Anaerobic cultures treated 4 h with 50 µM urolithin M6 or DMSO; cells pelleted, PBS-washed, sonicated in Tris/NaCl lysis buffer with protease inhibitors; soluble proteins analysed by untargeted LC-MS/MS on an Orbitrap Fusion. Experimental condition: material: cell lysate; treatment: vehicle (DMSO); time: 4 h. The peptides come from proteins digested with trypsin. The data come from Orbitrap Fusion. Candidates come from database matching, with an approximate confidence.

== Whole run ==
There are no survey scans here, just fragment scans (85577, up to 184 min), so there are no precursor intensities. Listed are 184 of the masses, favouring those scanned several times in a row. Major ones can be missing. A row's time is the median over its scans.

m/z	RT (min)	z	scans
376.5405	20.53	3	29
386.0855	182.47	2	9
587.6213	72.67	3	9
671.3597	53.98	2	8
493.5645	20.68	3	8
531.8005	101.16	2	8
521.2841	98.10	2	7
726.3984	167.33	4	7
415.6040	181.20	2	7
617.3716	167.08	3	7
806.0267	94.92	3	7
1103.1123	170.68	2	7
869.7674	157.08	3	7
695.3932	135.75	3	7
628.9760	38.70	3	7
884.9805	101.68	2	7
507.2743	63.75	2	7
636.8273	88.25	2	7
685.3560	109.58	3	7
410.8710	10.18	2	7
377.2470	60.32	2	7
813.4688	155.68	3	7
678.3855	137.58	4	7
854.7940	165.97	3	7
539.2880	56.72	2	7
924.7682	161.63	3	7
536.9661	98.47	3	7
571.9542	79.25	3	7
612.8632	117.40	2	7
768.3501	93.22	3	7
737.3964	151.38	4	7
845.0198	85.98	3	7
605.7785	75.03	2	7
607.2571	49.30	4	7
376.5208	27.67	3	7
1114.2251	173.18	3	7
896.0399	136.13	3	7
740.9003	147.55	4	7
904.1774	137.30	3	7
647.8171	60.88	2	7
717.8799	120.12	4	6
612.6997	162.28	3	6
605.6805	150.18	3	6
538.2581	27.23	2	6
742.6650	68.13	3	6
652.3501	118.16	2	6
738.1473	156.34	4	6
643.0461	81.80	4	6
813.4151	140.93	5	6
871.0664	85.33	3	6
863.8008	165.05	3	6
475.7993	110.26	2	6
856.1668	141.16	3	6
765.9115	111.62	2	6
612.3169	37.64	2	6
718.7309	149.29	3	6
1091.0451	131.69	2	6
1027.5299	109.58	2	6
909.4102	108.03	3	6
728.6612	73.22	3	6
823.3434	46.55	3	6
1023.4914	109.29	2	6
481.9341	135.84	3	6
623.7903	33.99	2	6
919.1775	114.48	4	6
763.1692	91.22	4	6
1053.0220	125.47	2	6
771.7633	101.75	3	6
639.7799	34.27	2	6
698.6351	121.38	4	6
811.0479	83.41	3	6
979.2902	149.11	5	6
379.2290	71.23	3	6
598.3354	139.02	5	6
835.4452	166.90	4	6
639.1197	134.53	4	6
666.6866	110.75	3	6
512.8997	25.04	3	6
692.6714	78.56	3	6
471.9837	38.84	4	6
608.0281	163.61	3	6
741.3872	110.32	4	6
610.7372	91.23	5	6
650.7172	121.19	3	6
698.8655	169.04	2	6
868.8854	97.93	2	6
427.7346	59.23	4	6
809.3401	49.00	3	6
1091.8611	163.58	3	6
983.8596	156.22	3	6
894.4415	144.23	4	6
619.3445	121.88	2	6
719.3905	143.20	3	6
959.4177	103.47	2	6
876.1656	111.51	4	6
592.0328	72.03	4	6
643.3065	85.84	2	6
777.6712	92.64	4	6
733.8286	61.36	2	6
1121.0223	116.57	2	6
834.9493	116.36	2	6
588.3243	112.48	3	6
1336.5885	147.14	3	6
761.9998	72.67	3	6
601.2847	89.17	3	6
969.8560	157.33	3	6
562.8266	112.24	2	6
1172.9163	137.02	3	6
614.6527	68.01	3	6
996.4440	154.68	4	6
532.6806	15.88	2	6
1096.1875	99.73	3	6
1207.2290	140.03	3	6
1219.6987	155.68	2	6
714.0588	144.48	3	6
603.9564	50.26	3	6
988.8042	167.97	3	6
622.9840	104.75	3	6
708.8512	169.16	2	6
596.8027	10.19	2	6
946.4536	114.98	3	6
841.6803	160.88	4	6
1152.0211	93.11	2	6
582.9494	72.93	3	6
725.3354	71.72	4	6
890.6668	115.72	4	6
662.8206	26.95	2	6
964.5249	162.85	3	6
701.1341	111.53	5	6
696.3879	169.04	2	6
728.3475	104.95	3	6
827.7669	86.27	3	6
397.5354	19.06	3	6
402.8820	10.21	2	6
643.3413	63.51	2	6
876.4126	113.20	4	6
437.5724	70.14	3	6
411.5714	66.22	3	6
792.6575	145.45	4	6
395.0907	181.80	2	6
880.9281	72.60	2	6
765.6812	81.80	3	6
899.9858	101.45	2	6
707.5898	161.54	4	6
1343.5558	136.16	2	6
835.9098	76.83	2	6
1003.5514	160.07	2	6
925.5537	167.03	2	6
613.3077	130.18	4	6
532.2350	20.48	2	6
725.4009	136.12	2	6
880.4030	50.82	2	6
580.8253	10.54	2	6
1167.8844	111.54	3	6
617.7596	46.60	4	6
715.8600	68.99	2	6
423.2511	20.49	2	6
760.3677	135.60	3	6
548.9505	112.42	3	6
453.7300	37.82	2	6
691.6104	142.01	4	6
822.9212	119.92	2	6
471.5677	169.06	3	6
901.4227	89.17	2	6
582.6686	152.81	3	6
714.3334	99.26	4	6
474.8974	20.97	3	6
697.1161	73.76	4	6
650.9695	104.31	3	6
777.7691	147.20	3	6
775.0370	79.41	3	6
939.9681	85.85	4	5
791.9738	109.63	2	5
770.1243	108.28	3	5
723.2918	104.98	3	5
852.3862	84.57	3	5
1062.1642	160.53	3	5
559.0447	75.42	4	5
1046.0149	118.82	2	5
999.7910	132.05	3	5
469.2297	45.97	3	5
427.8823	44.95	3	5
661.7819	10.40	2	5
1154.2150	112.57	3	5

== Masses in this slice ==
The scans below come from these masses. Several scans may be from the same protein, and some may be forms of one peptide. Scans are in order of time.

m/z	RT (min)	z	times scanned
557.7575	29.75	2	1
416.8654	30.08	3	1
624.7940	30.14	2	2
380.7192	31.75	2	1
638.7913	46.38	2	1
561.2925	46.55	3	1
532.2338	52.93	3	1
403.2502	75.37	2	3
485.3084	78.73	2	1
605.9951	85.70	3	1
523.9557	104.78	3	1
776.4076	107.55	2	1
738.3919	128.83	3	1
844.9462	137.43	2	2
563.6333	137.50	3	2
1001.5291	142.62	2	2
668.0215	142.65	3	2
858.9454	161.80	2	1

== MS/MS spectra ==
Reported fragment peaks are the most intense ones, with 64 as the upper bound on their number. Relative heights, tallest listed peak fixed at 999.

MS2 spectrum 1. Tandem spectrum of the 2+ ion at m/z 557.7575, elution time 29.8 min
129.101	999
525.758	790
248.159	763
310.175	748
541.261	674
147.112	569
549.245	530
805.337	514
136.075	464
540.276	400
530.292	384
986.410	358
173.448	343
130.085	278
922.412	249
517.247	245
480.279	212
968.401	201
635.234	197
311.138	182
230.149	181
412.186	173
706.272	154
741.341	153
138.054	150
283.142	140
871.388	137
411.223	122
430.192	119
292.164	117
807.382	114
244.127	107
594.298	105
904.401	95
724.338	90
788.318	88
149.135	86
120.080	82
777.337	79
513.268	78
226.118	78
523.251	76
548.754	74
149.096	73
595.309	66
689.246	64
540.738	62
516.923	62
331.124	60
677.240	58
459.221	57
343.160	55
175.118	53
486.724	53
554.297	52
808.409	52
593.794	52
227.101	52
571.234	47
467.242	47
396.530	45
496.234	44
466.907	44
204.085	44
Candidate peptides:
1. KDM(ox)EDAVYK: 99%
Fragment annotation: y1-H2O at 129.101; y1-NH3 at 130.085; imm(Y) at 136.075; y1 at 147.112; b2-H2O at 226.118; b2-NH3 at 227.101; b2 at 244.127; y2-H2O at 292.164; y2 at 310.175; y4 at 480.279; prec-CH4SO 2+ at 525.758; prec-H2O 2+ at 548.754; prec-NH3 2+ at 549.245; b5-CH4SO at 571.234; y5 at 595.309; b5 at 635.234; b6-NH3 at 689.246; b6 at 706.272; y6 at 724.338; b7-CH4SO at 741.341; a7 at 777.337; b7-NH3 at 788.318; b7 at 805.337; y7-CH4SO at 807.382; y7 at 871.388; b8-CH4SO at 904.401; y8-CH4SO at 922.412; b8 at 968.401; y8 at 986.410

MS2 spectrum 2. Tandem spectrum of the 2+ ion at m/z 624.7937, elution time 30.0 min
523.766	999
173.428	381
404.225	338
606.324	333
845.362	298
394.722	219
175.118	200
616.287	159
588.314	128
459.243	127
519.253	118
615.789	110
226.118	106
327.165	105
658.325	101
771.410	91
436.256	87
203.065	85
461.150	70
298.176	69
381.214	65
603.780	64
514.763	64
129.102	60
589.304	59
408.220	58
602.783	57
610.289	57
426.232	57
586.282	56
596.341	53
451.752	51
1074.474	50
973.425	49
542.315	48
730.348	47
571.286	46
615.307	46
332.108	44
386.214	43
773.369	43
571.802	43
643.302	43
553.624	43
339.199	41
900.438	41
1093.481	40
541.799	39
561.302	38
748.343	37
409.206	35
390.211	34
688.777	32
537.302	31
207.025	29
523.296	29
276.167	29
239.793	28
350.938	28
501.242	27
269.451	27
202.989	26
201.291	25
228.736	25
Candidate peptides:
1. SDEELRDQTR: 99%
Fragment annotation: y1 at 175.118; b2 at 203.065; y2 at 276.167; b3 at 332.108; y3-H2O at 386.214; y6 2+ at 394.722; y3 at 404.225; y7 2+ at 459.243; b4 at 461.150; y4-H2O at 501.242; y8-H2O 2+ at 514.763; y4 at 519.253; y8 2+ at 523.766; prec-H2O 2+ at 615.789; prec-NH3 2+ at 616.287; y5-NH3 at 658.325; y6-NH3 at 771.410; b7 at 845.362; b8 at 973.425; b9 at 1074.474

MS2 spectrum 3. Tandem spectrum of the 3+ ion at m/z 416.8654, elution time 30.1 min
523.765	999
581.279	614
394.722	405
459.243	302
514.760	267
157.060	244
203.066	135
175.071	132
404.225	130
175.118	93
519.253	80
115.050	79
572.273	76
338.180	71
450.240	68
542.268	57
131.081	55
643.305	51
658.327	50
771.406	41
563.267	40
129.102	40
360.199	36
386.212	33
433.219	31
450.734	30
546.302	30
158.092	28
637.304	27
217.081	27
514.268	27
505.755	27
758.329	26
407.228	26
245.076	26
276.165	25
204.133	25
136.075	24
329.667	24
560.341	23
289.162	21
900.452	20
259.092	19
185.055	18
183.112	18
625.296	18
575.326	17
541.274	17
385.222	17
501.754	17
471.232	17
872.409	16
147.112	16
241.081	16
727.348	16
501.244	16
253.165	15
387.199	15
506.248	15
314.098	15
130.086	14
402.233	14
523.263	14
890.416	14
The same neutral mass as scan 2, in a different charge state and at about the same time. Recurring here: scan 2's b2, y1, y2, y3, y4, y6 2+, y7 2+ and y8 2+.
Candidate peptides:
1. SDEELRDQTR: 99%
Fragment annotation: y1-NH3 at 158.092; a2 at 175.071; y1 at 175.118; b2-H2O at 185.055; b2 at 203.066; int(DE-CO) at 217.081; int(EE-H2O) at 241.081; int(DE) at 245.076; int(EE) at 259.092; y2 at 276.165; b3-H2O at 314.098; y5-NH3 2+ at 329.667; y5 2+ at 338.180; int(LRD) at 385.222; y3-H2O at 386.212; y3-NH3 at 387.199; y6 2+ at 394.722; y3 at 404.225; y7-H2O 2+ at 450.240; y7-NH3 2+ at 450.734; y7 2+ at 459.243; y4-H2O at 501.244; y8-H2O 2+ at 514.760; y4 at 519.253; y8 2+ at 523.765; y9-H2O 2+ at 572.273; y9 2+ at 581.279; y5-NH3 at 658.327; y6-NH3 at 771.406; y7-NH3 at 900.452

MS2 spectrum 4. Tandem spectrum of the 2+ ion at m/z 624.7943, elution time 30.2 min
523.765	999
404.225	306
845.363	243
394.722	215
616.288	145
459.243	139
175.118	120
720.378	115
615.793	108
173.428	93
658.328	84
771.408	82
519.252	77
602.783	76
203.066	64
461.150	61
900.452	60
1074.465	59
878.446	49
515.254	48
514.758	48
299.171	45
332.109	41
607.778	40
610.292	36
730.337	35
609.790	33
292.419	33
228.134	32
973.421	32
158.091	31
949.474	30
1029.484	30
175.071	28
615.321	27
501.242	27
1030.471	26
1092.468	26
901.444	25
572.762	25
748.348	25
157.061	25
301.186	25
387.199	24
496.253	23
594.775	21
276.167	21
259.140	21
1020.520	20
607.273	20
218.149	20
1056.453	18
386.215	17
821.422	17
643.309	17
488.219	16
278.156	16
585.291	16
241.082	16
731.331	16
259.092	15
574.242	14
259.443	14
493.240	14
Same neutral mass as scan 3, at another charge and at about the same time. The peaks in common include scan 3's b2, y1, y2, y3, y4, y6 2+, y7 2+ and y8 2+.
Candidate peptides:
1. SDEELRDQTR: 99%
Fragment annotation: y1-NH3 at 158.091; a2 at 175.071; y1 at 175.118; b2 at 203.066; int(EE-H2O) at 241.082; int(EE) at 259.092; y2-NH3 at 259.140; y2 at 276.167; b3 at 332.109; y3-H2O at 386.215; y3-NH3 at 387.199; y6 2+ at 394.722; y3 at 404.225; y7 2+ at 459.243; b4 at 461.150; y4-H2O at 501.242; y8-H2O 2+ at 514.758; y8-NH3 2+ at 515.254; y4 at 519.252; y8 2+ at 523.765; y9-NH3 2+ at 572.762; prec-H2O 2+ at 615.793; y5-NH3 at 658.328; b6 at 730.337; y6-NH3 at 771.408; b7 at 845.363; y7-NH3 at 900.452; b8 at 973.421; b9-H2O at 1056.453; b9 at 1074.465

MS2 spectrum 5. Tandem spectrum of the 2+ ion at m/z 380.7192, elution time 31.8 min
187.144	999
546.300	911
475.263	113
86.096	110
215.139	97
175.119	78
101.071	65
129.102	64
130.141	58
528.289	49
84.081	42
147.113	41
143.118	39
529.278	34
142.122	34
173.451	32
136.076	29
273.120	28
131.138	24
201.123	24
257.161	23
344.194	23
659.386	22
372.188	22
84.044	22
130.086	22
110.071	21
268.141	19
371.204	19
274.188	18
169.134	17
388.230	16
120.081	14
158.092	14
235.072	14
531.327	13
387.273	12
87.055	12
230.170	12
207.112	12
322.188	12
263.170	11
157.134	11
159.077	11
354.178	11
Candidate peptides:
1. TIASNVR: 99%
Fragment annotation: imm(L/I) at 86.096; imm(N) at 87.055; y1-NH3 at 158.092; int(AS) at 159.077; y1 at 175.119; a2 at 187.144; b2 at 215.139; y2-NH3 at 257.161; int(ASN) at 273.120; y2 at 274.188; y3-NH3 at 371.204; int(ASNV) at 372.188; y3 at 388.230; y4 at 475.263; y5-H2O at 528.289; y5-NH3 at 529.278; y5 at 546.300; y6 at 659.386

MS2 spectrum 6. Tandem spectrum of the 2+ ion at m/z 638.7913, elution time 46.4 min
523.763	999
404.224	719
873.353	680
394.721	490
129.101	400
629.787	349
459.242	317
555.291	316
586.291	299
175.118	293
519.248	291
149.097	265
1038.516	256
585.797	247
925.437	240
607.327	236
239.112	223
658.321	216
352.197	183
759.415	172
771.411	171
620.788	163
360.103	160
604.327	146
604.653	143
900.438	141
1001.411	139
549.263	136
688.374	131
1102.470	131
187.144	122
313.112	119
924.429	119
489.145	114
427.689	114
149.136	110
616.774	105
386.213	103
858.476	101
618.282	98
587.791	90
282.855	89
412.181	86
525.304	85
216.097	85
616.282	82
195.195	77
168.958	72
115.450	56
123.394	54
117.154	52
Against scan 3, this peptide measures about 27.99 Da heavier. Shared peaks include that scan's y1, y3, y4, y6 2+, y7 2+ and y8 2+.
Candidate peptides:
1. (fo)-SDEELRDQTR: 60%
2. S(fo)DEELRDQTR: 25%
The site of the modification is ambiguous.
Fragment annotation (best match): y1 at 175.118; b3 at 360.103; y3-H2O at 386.213; y6 2+ at 394.721; y3 at 404.224; y7 2+ at 459.242; b4 at 489.145; y4 at 519.248; y8 2+ at 523.763; prec-H2O 2+ at 629.787; y5-NH3 at 658.321; y6-NH3 at 771.411; b7 at 873.353; b8 at 1001.411; b9 at 1102.470

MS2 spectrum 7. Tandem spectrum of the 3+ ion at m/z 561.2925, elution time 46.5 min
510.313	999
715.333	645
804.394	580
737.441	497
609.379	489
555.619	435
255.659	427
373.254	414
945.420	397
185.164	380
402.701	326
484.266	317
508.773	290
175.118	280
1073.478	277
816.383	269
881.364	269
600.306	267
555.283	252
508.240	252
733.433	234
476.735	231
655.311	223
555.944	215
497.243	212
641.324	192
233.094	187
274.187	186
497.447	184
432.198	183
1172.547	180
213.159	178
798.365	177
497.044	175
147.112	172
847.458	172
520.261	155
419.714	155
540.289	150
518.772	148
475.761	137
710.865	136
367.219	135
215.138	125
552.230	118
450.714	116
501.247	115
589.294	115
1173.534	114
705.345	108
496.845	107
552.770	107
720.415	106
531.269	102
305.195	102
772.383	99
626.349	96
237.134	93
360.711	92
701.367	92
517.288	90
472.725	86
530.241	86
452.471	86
Candidate peptides:
1. NRETVDTEQVHVVR: 99%
Fragment annotation: y1 at 175.118; int(VH) at 237.134; y4 2+ at 255.659; y2 at 274.187; y5 2+ at 305.195; y6-NH3 2+ at 360.711; y3 at 373.254; y8 2+ at 484.266; y4 at 510.313; prec-H2O 3+ at 555.283; prec-NH3 3+ at 555.619; b5 at 600.306; y5 at 609.379; b11 2+ at 655.311; b6 at 715.333; y6-NH3 at 720.415; y6 at 737.441; b7-H2O at 798.365; b7 at 816.383; b8 at 945.420; b9 at 1073.478; b10 at 1172.547

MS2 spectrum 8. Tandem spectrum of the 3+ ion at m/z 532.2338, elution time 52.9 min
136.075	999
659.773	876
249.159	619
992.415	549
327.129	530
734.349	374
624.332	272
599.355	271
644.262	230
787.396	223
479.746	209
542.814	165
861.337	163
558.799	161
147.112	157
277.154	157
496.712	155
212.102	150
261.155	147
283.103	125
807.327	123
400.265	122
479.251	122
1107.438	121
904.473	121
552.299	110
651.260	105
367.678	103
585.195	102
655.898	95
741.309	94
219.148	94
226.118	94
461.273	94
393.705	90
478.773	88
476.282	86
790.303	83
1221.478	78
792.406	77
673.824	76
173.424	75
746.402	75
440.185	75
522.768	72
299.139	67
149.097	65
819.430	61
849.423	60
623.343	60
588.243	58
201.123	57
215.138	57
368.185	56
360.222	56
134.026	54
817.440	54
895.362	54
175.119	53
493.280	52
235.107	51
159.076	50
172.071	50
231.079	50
Candidate peptides:
1. IYPNDPC[+58.0055]PC[+58.0055]GSGKK: 90%
Fragment annotation: imm(Y) at 136.075; y1 at 147.112; int(PN) at 212.102; a2 at 249.159; b2 at 277.154; int(PND) at 327.129; y7 2+ at 367.678; y12 3+ at 440.185; y5 at 476.282; y9 2+ at 496.712; int(PNDPC[+58.0055]) at 585.195; int(PC[+58.0055]GSGK) at 588.243; y12-NH3 2+ at 651.260; y12 2+ at 659.773; y7 at 734.349; y13 2+ at 741.309; b7 at 861.337; y8 at 895.362; y9 at 992.415; y10 at 1107.438; y11 at 1221.478

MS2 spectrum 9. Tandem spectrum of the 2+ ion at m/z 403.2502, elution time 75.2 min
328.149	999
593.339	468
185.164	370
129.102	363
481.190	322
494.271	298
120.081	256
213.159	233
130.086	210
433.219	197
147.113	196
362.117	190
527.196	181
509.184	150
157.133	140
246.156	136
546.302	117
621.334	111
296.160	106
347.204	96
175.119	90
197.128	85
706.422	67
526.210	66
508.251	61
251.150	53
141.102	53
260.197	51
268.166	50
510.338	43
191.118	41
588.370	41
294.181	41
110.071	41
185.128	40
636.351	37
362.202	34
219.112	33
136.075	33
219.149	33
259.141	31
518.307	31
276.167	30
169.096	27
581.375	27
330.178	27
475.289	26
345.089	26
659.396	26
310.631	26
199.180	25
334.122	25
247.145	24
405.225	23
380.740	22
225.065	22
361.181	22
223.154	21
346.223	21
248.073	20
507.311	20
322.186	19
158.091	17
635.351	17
Candidate peptides:
1. VLVFATR: 95%
Fragment annotation: imm(F) at 120.081; y1-NH3 at 158.091; y1 at 175.119; a2 at 185.164; b2 at 213.159; y2-NH3 at 259.141; y2 at 276.167; y3-NH3 at 330.178; y3 at 347.204; y4 at 494.271; y5 at 593.339; y6 at 706.422

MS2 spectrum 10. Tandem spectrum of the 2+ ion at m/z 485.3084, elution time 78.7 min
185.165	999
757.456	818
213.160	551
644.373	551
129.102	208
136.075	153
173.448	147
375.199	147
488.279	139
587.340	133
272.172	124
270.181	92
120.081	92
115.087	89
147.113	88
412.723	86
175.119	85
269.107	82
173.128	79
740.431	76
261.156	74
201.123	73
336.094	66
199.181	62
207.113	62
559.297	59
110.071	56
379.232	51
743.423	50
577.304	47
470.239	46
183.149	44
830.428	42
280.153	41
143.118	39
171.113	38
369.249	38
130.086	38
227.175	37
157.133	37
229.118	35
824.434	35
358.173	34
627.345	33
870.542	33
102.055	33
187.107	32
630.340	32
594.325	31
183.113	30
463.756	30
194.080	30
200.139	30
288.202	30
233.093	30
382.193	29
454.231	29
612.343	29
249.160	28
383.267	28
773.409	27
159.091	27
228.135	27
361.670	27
Candidate peptides:
1. VIIGVLNNK: 99%
Fragment annotation: y1-H2O at 129.102; y1-NH3 at 130.086; int(IG-CO) at 143.118; y1 at 147.113; int(IG) at 171.113; a2 at 185.165; int(II-CO) at 199.181; int(LN-CO) at 200.139; b2 at 213.160; int(II) at 227.175; int(LN) at 228.135; y2 at 261.156; int(IGV) at 270.181; y3-NH3 at 358.173; y3 at 375.199; y7 2+ at 379.232; b4 at 383.267; y4 at 488.279; y6-NH3 at 627.345; y6 at 644.373; y7-NH3 at 740.431; y7 at 757.456; y8 at 870.542

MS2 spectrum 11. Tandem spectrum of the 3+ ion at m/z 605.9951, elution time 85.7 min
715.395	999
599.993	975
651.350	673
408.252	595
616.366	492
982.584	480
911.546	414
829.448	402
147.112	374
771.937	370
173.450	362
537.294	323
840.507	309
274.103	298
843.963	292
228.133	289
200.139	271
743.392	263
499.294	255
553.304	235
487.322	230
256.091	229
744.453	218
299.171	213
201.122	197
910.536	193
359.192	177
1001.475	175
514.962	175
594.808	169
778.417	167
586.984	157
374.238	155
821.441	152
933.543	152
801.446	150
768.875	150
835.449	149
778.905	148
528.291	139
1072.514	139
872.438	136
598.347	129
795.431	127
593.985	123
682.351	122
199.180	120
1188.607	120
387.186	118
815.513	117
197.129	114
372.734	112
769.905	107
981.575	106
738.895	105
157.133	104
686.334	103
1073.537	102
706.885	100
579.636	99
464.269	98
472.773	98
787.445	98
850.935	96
Candidate peptides:
1. GTDIKLDEEAKELGGLK: 99%
Fragment annotation: y1 at 147.112; int(AK) at 200.139; int(LGG) at 228.133; b3-H2O at 256.091; b3 at 274.103; a4 at 359.192; y7 2+ at 372.734; y4 at 374.238; b4 at 387.186; y8 2+ at 408.252; y9 2+ at 472.773; y5 at 487.322; y14 3+ at 514.962; y10-H2O 2+ at 528.291; y10 2+ at 537.294; y15 3+ at 553.304; y16 3+ at 586.984; y11 2+ at 594.808; prec-H2O 3+ at 599.993; y6 at 616.366; y12 2+ at 651.350; y13-NH3 2+ at 706.885; y13 2+ at 715.395; b7 at 743.392; y7 at 744.453; y14 2+ at 771.937; y15 2+ at 829.448; b8 at 872.438; b9 at 1001.475; b10 at 1072.514; y11 at 1188.607

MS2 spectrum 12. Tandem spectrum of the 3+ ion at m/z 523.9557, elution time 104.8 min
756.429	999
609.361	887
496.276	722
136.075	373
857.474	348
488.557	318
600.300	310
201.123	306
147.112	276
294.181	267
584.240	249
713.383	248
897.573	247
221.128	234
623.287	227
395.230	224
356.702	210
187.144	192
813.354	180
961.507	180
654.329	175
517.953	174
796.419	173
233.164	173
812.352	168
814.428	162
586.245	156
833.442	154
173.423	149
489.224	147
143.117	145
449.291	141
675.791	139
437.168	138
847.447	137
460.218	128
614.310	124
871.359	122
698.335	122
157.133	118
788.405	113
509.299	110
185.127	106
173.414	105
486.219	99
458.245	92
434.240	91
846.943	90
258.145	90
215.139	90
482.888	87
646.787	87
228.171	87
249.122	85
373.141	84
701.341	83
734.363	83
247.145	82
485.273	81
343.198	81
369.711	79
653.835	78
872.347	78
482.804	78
Candidate peptides:
1. VKQEDLTFLTTFK: 99%
Fragment annotation: y1 at 147.112; int(LT-CO) at 187.144; int(LT) at 215.139; int(TF-CO) at 221.128; b2 at 228.171; int(TF) at 249.122; y2 at 294.181; y6-H2O 2+ at 369.711; y3 at 395.230; b4 at 485.273; int(QEDL) at 486.219; y4 at 496.276; prec-H2O 3+ at 517.953; b5 at 600.300; y5 at 609.361; b6 at 713.383; y6 at 756.429; b7-H2O at 796.419; b7 at 814.428; y7 at 857.474; b8 at 961.507

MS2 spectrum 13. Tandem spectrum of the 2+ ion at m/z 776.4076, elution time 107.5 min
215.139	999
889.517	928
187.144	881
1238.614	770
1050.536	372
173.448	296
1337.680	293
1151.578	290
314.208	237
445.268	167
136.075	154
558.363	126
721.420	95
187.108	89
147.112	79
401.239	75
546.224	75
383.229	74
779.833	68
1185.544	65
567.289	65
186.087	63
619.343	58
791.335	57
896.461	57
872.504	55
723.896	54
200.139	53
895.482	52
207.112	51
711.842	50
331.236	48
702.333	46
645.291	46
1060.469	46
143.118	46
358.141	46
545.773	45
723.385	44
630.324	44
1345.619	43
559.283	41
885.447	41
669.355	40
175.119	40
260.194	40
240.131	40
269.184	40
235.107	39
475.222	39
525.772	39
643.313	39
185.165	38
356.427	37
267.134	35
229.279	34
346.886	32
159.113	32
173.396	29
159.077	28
Candidate peptides:
1. TLVSTC[+58.0055]PAYLNALK: 90%
Fragment annotation: imm(Y) at 136.075; y1 at 147.112; int(VS-CO) at 159.113; int(NA) at 186.087; int(VS) at 187.108; a2 at 187.144; int(AY-CO) at 207.112; b2 at 215.139; int(AY) at 235.107; y2 at 260.194; b3 at 314.208; y3 at 331.236; b4-H2O at 383.229; b4 at 401.239; y8 2+ at 445.268; y9 2+ at 525.772; y5 at 558.363; y10-H2O 2+ at 567.289; int(PAYLNA) at 630.324; b6-H2O at 645.291; y12 2+ at 669.355; y6 at 721.420; y8-NH3 at 872.504; y8 at 889.517; y9 at 1050.536; y10 at 1151.578; y11 at 1238.614; y12 at 1337.680

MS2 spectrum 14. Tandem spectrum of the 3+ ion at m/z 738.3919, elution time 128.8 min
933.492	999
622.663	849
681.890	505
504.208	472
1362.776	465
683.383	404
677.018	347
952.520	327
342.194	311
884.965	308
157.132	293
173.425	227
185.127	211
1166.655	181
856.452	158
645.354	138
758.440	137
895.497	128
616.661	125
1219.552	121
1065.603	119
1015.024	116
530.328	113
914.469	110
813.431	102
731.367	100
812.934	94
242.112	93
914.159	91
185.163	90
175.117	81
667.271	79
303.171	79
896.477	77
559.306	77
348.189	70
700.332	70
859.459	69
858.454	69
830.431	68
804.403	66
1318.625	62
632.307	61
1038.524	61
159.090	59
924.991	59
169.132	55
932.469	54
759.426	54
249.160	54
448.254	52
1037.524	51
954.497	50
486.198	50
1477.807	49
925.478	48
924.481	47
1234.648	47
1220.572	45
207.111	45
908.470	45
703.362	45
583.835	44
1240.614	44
Candidate peptides:
1. AIYPGSFDPVTLGHLDIIER: 99%
Fragment annotation: a2 at 157.132; y1 at 175.117; b2 at 185.127; int(PGS) at 242.112; b3 at 348.189; y7 2+ at 448.254; int(PGSFD) at 504.208; y4 at 530.328; y10 2+ at 583.835; y17 3+ at 622.663; y5 at 645.354; y18 3+ at 677.018; y12 2+ at 681.890; y6 at 758.440; y14 2+ at 812.934; y14 2+ M+1 at 813.431; y15 2+ at 856.452; y16 2+ at 884.965; y7 at 895.497; y17-H2O 2+ at 924.481; y17-H2O 2+ M+1 at 924.991; y17 2+ at 933.492; y8 at 952.520; y18 2+ at 1015.024; y9 at 1065.603; y10 at 1166.655; y12 at 1362.776; y13 at 1477.807

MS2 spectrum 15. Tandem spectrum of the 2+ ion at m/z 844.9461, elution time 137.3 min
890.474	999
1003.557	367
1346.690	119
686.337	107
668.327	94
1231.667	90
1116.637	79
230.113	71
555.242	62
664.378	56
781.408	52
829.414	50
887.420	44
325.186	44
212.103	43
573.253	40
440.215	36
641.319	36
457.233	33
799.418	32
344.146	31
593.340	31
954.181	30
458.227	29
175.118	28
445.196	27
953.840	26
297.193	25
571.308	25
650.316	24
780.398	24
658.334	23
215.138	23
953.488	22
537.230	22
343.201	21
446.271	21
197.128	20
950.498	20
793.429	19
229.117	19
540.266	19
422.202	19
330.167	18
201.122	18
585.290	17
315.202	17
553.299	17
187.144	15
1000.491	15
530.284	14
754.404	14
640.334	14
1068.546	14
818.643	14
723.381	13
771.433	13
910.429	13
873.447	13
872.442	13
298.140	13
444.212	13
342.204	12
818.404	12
Candidate peptides:
1. GATLDDILPEAFATVR: 99%
Fragment annotation: y1 at 175.118; int(TL-CO) at 187.144; int(TL-H2O) at 197.128; int(TV) at 201.122; b3-H2O at 212.103; int(TL) at 215.138; int(LD) at 229.117; b3 at 230.113; int(PEA) at 298.140; a4 at 315.202; b4-H2O at 325.186; int(TLD) at 330.167; int(DIL) at 342.204; b4 at 343.201; int(LDD) at 344.146; b5-H2O at 440.215; int(TLDD) at 445.196; y4 at 446.271; int(LDDI) at 457.233; b5 at 458.227; b6-H2O at 555.242; b6 at 573.253; y5 at 593.340; y6 at 664.378; b7-H2O at 668.327; b7 at 686.337; b8-H2O at 781.408; y7 at 793.429; b8 at 799.418; y8-NH3 at 873.447; y8 at 890.474; y9 at 1003.557; y10 at 1116.637; y11 at 1231.667; y12 at 1346.690

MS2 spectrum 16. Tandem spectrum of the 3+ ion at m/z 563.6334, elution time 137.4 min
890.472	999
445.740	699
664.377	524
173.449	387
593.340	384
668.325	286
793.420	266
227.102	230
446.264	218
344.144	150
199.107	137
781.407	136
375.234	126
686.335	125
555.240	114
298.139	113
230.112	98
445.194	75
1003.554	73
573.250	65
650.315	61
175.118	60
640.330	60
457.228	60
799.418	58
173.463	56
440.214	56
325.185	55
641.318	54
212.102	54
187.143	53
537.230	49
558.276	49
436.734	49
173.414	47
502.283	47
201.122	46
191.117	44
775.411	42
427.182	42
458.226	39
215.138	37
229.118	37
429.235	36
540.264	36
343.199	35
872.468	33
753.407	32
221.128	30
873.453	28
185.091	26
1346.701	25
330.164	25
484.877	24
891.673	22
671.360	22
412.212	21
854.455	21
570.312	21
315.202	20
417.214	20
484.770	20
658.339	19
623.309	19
Same neutral mass as scan 15, in a different charge state and at about the same time. The peaks in common include scan 15's b8, y1, y5, y6, y7, y8, y9 and y12.
Candidate peptides:
1. GATLDDILPEAFATVR: 99%
Fragment annotation: y1 at 175.118; int(TL-CO) at 187.143; int(PE-CO) at 199.107; int(TV) at 201.122; b3-H2O at 212.102; int(TL) at 215.138; int(PE) at 227.102; int(LD) at 229.118; b3 at 230.112; int(PEA) at 298.139; a4 at 315.202; b4-H2O at 325.185; int(TLD) at 330.164; b4 at 343.199; int(LDD) at 344.144; y3 at 375.234; y8-H2O 2+ at 436.734; b5-H2O at 440.214; int(TLDD) at 445.194; y8 2+ at 445.740; int(LDDI) at 457.228; b5 at 458.226; y9 2+ at 502.283; b6-H2O at 555.240; b6 at 573.250; y5 at 593.340; a7 at 658.339; y6 at 664.377; b7-H2O at 668.325; b7 at 686.335; y7-H2O at 775.411; b8-H2O at 781.407; y7 at 793.420; b8 at 799.418; y8-H2O at 872.468; y8-NH3 at 873.453; y8 at 890.472; y9 at 1003.554; y12 at 1346.701

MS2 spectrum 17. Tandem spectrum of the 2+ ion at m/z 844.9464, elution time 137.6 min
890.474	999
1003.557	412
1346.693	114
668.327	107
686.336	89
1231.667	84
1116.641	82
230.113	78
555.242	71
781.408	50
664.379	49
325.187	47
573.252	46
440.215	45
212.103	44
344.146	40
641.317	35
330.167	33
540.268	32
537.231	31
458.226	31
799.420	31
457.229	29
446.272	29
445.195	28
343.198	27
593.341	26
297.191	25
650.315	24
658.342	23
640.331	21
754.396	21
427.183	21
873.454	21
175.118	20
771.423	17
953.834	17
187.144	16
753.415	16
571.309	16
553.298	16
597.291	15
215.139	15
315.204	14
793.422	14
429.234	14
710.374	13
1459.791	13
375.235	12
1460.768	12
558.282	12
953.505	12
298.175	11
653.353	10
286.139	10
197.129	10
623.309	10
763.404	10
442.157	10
The same neutral mass as scan 16, in a different charge state and at about the same time. Recurring here: scan 16's y1, y3, y5, y6, y7, y8, y9 and y12.
Candidate peptides:
1. GATLDDILPEAFATVR: 99%
Fragment annotation: y1 at 175.118; int(TL-CO) at 187.144; int(TL-H2O) at 197.129; b3-H2O at 212.103; int(TL) at 215.139; b3 at 230.113; a4 at 315.204; b4-H2O at 325.187; int(TLD) at 330.167; b4 at 343.198; int(LDD) at 344.146; y3 at 375.235; b5-H2O at 440.215; int(TLDD) at 445.195; y4 at 446.272; int(LDDI) at 457.229; b5 at 458.226; b6-H2O at 555.242; b6 at 573.252; y5 at 593.341; a7 at 658.342; y6 at 664.379; b7-H2O at 668.327; b7 at 686.336; a8 at 771.423; b8-H2O at 781.408; y7 at 793.422; b8 at 799.420; y8-NH3 at 873.454; y8 at 890.474; y9 at 1003.557; y10 at 1116.641; y11 at 1231.667; y12 at 1346.693; y13 at 1459.791

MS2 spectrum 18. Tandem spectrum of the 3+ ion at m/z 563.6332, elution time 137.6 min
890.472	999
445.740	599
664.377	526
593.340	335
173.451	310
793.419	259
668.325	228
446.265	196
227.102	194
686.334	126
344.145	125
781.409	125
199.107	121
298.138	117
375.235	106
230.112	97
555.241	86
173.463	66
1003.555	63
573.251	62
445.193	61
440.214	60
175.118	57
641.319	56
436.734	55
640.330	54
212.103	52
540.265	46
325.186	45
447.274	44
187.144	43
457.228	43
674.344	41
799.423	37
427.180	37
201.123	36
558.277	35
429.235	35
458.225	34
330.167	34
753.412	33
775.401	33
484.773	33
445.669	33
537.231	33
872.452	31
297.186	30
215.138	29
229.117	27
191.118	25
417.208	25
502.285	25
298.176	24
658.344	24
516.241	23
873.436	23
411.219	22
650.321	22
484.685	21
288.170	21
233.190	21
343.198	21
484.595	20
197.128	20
The same neutral mass as scan 15, in a different charge state and at about the same time. The peaks in common include that scan's b7, b8, y1, y5, y6, y7, y8 and y9.
Candidate peptides:
1. GATLDDILPEAFATVR: 99%
Fragment annotation: y1 at 175.118; int(TL-CO) at 187.144; int(TL-H2O) at 197.128; int(PE-CO) at 199.107; int(TV) at 201.123; b3-H2O at 212.103; int(TL) at 215.138; int(PE) at 227.102; int(LD) at 229.117; b3 at 230.112; y5-H2O 2+ at 288.170; int(PEA) at 298.138; b4-H2O at 325.186; int(TLD) at 330.167; b4 at 343.198; int(LDD) at 344.145; y3 at 375.235; y8-H2O 2+ at 436.734; b5-H2O at 440.214; int(TLDD) at 445.193; y8 2+ at 445.740; int(LDDI) at 457.228; b5 at 458.225; y9 2+ at 502.285; int(PEAFA) at 516.241; b6-H2O at 555.241; b6 at 573.251; y5 at 593.340; a7 at 658.344; y6 at 664.377; b7-H2O at 668.325; b7 at 686.334; y7-H2O at 775.401; b8-H2O at 781.409; y7 at 793.419; b8 at 799.423; y8 at 890.472; y9 at 1003.555

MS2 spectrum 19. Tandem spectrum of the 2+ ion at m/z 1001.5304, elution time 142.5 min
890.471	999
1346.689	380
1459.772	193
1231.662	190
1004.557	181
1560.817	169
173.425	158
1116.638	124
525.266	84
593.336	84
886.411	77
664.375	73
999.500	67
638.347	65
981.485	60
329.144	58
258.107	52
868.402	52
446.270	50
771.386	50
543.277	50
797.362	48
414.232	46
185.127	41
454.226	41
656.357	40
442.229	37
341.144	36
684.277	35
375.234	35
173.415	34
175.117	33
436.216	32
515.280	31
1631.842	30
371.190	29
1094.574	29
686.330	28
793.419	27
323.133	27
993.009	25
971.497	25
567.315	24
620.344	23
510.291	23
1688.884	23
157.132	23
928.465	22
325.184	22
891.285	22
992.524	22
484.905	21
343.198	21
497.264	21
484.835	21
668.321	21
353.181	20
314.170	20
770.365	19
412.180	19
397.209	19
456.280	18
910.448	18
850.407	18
Compared with scan 16, the neutral mass is about 313.17 Da heavier. Recurring here: scan 16's y1, y3, y5, y6, y7, y8 and y12. Shifted by that mass: that scan's b3 to 543.277 (b6 here), b4 to 656.357 (b7 here), b5 to 771.386 (b8 here), b6 to 886.411 (b9 here), b7 to 999.500 (b10 here).
Candidate peptides:
1. LAEGATLDDILPEAFATVR: 99%
Fragment annotation: a2 at 157.132; y1 at 175.117; b2 at 185.127; int(AEG) at 258.107; b3 at 314.170; int(AEGA) at 329.144; a4 at 343.198; b4-H2O at 353.181; b4 at 371.190; y3 at 375.234; a5 at 414.232; b5 at 442.229; y4 at 446.270; a6 at 515.280; b6-H2O at 525.266; b6 at 543.277; y5 at 593.336; b7-H2O at 638.347; b7 at 656.357; y6 at 664.375; b8 at 771.386; y7 at 793.419; b9-H2O at 868.402; b9 at 886.411; y8 at 890.471; a10 at 971.497; b10-H2O at 981.485; prec-H2O 2+ at 992.524; prec-NH3 2+ at 993.009; b10 at 999.500; b11-H2O at 1094.574; y10 at 1116.638; y11 at 1231.662; y12 at 1346.689; y13 at 1459.772; y14 at 1560.817; y15 at 1631.842; y16 at 1688.884

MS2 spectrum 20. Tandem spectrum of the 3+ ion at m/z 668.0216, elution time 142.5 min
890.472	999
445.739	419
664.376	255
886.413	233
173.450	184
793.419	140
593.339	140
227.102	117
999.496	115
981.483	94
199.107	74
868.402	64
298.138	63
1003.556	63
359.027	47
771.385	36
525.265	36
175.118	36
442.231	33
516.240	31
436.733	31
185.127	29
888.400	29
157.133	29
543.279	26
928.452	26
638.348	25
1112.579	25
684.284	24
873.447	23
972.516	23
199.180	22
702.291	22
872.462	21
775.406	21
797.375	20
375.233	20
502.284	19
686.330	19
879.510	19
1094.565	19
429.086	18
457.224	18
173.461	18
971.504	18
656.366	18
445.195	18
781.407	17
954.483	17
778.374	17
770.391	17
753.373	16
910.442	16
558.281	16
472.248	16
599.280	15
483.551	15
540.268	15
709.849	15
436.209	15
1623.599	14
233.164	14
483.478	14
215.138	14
Same neutral mass as scan 19, in a different charge state and at about the same time. The peaks in common include that scan's b9, b10, y1, y3, y5, y6, y7 and y8.
Candidate peptides:
1. LAEGATLDDILPEAFATVR: 99%
Fragment annotation: a2 at 157.133; y1 at 175.118; b2 at 185.127; int(PE-CO) at 199.107; int(TL) at 215.138; int(PE) at 227.102; int(PEA) at 298.138; y3 at 375.233; y8-H2O 2+ at 436.733; b5 at 442.231; int(TLDD) at 445.195; y8 2+ at 445.739; y9 2+ at 502.284; int(PEAFA) at 516.240; b6-H2O at 525.265; b6 at 543.279; y5 at 593.339; b7-H2O at 638.348; b7 at 656.366; y6 at 664.376; b8-H2O at 753.373; b8 at 771.385; y7-H2O at 775.406; y7 at 793.419; b9-H2O at 868.402; y8-H2O at 872.462; y8-NH3 at 873.447; b9 at 886.413; y8 at 890.472; a10 at 971.504; b10-H2O at 981.483; b10 at 999.496; y9 at 1003.556; b11-H2O at 1094.565; b11 at 1112.579

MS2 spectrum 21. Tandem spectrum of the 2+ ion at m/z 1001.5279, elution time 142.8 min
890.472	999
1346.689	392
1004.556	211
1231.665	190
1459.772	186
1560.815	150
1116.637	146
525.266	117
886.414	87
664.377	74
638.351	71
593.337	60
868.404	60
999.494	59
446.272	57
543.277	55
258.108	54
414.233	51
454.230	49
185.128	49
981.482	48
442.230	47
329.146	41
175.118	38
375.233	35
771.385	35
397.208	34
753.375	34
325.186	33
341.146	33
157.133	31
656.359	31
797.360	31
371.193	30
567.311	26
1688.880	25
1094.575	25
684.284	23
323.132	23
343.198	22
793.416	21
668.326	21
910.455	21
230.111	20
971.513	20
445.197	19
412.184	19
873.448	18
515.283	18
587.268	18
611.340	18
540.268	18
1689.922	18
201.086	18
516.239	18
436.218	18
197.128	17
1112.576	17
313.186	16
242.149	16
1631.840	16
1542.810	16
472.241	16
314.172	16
Same neutral mass as scan 20, in a different charge state and at about the same time. Recurring here: scan 20's b10, b11, y1, y3, y5, y6, y7 and y8.
Candidate peptides:
1. LAEGATLDDILPEAFATVR: 99%
Fragment annotation: a2 at 157.133; y1 at 175.118; b2 at 185.128; int(AE) at 201.086; int(GAT) at 230.111; int(AEG) at 258.108; b3 at 314.172; int(AEGA) at 329.146; a4 at 343.198; b4 at 371.193; y3 at 375.233; a5 at 414.233; b5 at 442.230; y4 at 446.272; a6 at 515.283; b6-H2O at 525.266; b6 at 543.277; y5 at 593.337; b7-H2O at 638.351; b7 at 656.359; y6 at 664.377; b8-H2O at 753.375; b8 at 771.385; y7 at 793.416; b9-H2O at 868.404; y8-NH3 at 873.448; b9 at 886.414; y8 at 890.472; b10-H2O at 981.482; b10 at 999.494; b11-H2O at 1094.575; b11 at 1112.576; y10 at 1116.637; y11 at 1231.665; y12 at 1346.689; y13 at 1459.772; y14-H2O at 1542.810; y14 at 1560.815; y15 at 1631.840; y16 at 1688.880

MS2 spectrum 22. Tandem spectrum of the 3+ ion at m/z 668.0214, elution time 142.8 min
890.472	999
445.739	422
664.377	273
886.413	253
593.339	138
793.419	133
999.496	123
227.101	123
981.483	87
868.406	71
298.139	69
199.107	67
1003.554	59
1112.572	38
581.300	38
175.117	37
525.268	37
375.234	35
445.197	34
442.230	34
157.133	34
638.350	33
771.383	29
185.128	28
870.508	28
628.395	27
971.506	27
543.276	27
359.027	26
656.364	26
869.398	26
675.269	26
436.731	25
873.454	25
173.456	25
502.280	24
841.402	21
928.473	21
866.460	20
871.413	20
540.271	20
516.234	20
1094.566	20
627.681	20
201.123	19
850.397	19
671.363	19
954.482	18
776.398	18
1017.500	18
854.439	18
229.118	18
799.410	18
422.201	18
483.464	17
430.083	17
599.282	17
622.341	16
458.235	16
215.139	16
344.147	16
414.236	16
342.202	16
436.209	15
The same precursor as scan 20 and at about the same time. Recurring here: scan 20's y3, y5, y6, y7, y8, y8 2+, y9 and y9 2+.
Candidate peptides:
1. LAEGATLDDILPEAFATVR: 99%
Fragment annotation: a2 at 157.133; y1 at 175.117; b2 at 185.128; int(PE-CO) at 199.107; int(TV) at 201.123; int(TL) at 215.139; int(PE) at 227.101; int(LD) at 229.118; int(PEA) at 298.139; int(DIL) at 342.202; int(LDD) at 344.147; y3 at 375.234; a5 at 414.236; y8-H2O 2+ at 436.731; b5 at 442.230; y8 2+ at 445.739; y9 2+ at 502.280; b6-H2O at 525.268; b6 at 543.276; y5 at 593.339; b7-H2O at 638.350; b7 at 656.364; y6 at 664.377; b8 at 771.383; y7-NH3 at 776.398; y7 at 793.419; b9-H2O at 868.406; b9 at 886.413; y8 at 890.472; a10 at 971.506; b10-H2O at 981.483; b10 at 999.496; y9 at 1003.554; b11-H2O at 1094.566; b11 at 1112.572

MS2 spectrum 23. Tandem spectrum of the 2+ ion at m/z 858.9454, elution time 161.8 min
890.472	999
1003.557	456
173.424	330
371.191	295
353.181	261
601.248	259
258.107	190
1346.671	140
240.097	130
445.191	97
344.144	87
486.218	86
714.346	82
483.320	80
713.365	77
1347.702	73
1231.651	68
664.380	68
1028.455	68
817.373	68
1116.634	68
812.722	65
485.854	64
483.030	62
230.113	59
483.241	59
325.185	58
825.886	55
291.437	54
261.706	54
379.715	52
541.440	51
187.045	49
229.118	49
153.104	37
Candidate peptides:
1. (fo)-GATLDDILPEAFATVR: 35%
2. something unlisted: 65%
Fragment annotation: int(LD) at 229.118; a3 at 230.113; b3-H2O at 240.097; b3 at 258.107; int(LDD) at 344.144; b4-H2O at 353.181; b4 at 371.191; int(TLDD) at 445.191; b5 at 486.218; b6 at 601.248; y6 at 664.380; y8 at 890.472; y9 at 1003.557; y10 at 1116.634; y11 at 1231.651; y12 at 1346.671

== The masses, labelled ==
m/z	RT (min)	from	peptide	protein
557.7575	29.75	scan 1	KDM(ox)EDAVYK	a variant or close relative of secA
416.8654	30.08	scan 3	SDEELRDQTR	secA
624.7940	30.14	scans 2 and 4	SDEELRDQTR	secA
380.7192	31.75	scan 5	TIASNVR	Uncharacterized protein (A0A3E2VPH7)
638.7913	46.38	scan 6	(fo)-SDEELRDQTR (site uncertain)	secA
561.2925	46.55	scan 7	NRETVDTEQVHVVR	DNA topoisomerase (ATP-hydrolyzing) (C0D091)
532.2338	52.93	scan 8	IYPNDPC[+58.0055]PC[+58.0055]GSGKK	a variant or close relative of secA
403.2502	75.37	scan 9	VLVFATR	DNA topoisomerase (ATP-hydrolyzing) (C0D091)
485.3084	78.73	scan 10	VIIGVLNNK	Phosphopantetheine adenylyltransferase (C0D0K8)
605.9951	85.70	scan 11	GTDIKLDEEAKELGGLK	a variant or close relative of secA
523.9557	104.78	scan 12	VKQEDLTFLTTFK	Uncharacterized protein (A0A3E2VPH7)
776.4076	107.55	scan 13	TLVSTC[+58.0055]PAYLNALK	a variant or close relative of secA
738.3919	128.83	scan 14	AIYPGSFDPVTLGHLDIIER	Phosphopantetheine adenylyltransferase (C0D0K8)
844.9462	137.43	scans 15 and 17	GATLDDILPEAFATVR	a variant or close relative of secA
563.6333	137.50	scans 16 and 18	GATLDDILPEAFATVR	a variant or close relative of secA
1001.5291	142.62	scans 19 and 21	LAEGATLDDILPEAFATVR	a variant or close relative of secA
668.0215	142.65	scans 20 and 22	LAEGATLDDILPEAFATVR	a variant or close relative of secA
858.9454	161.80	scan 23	(fo)-GATLDDILPEAFATVR (only a guess)	a variant or close relative of secA, if the peptide is right

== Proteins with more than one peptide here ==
- Scans 1, 2, 3, 4, 6, 8, 11, 13, 15, 16, 17, 18, 19, 20, 21 and 22: 7 peptides of Protein translocase subunit SecA (secA, A0ABV1DBN3, Enterocloster hominis) or of its close relatives. Scan 23 may belong here too.
- Scans 5 and 12: 2 peptides of Uncharacterized protein (ABID13_003446, A0A3E2VPH7, Enterocloster citroniae). These scans cover residues 53-72 of its 78 residues.
- Scans 7 and 9: 2 peptides of DNA topoisomerase (ATP-hydrolyzing) (CLOSTASPAR_02673, C0D091, [Clostridium] asparagiforme). These scans cover residues 542-555 and 617-623 of its 741 residues.
- Scans 10 and 14: 2 peptides of Phosphopantetheine adenylyltransferase (CLOSTASPAR_02794, C0D0K8, [Clostridium] asparagiforme). These scans cover residues 4-23 and 31-39 of its 56 residues.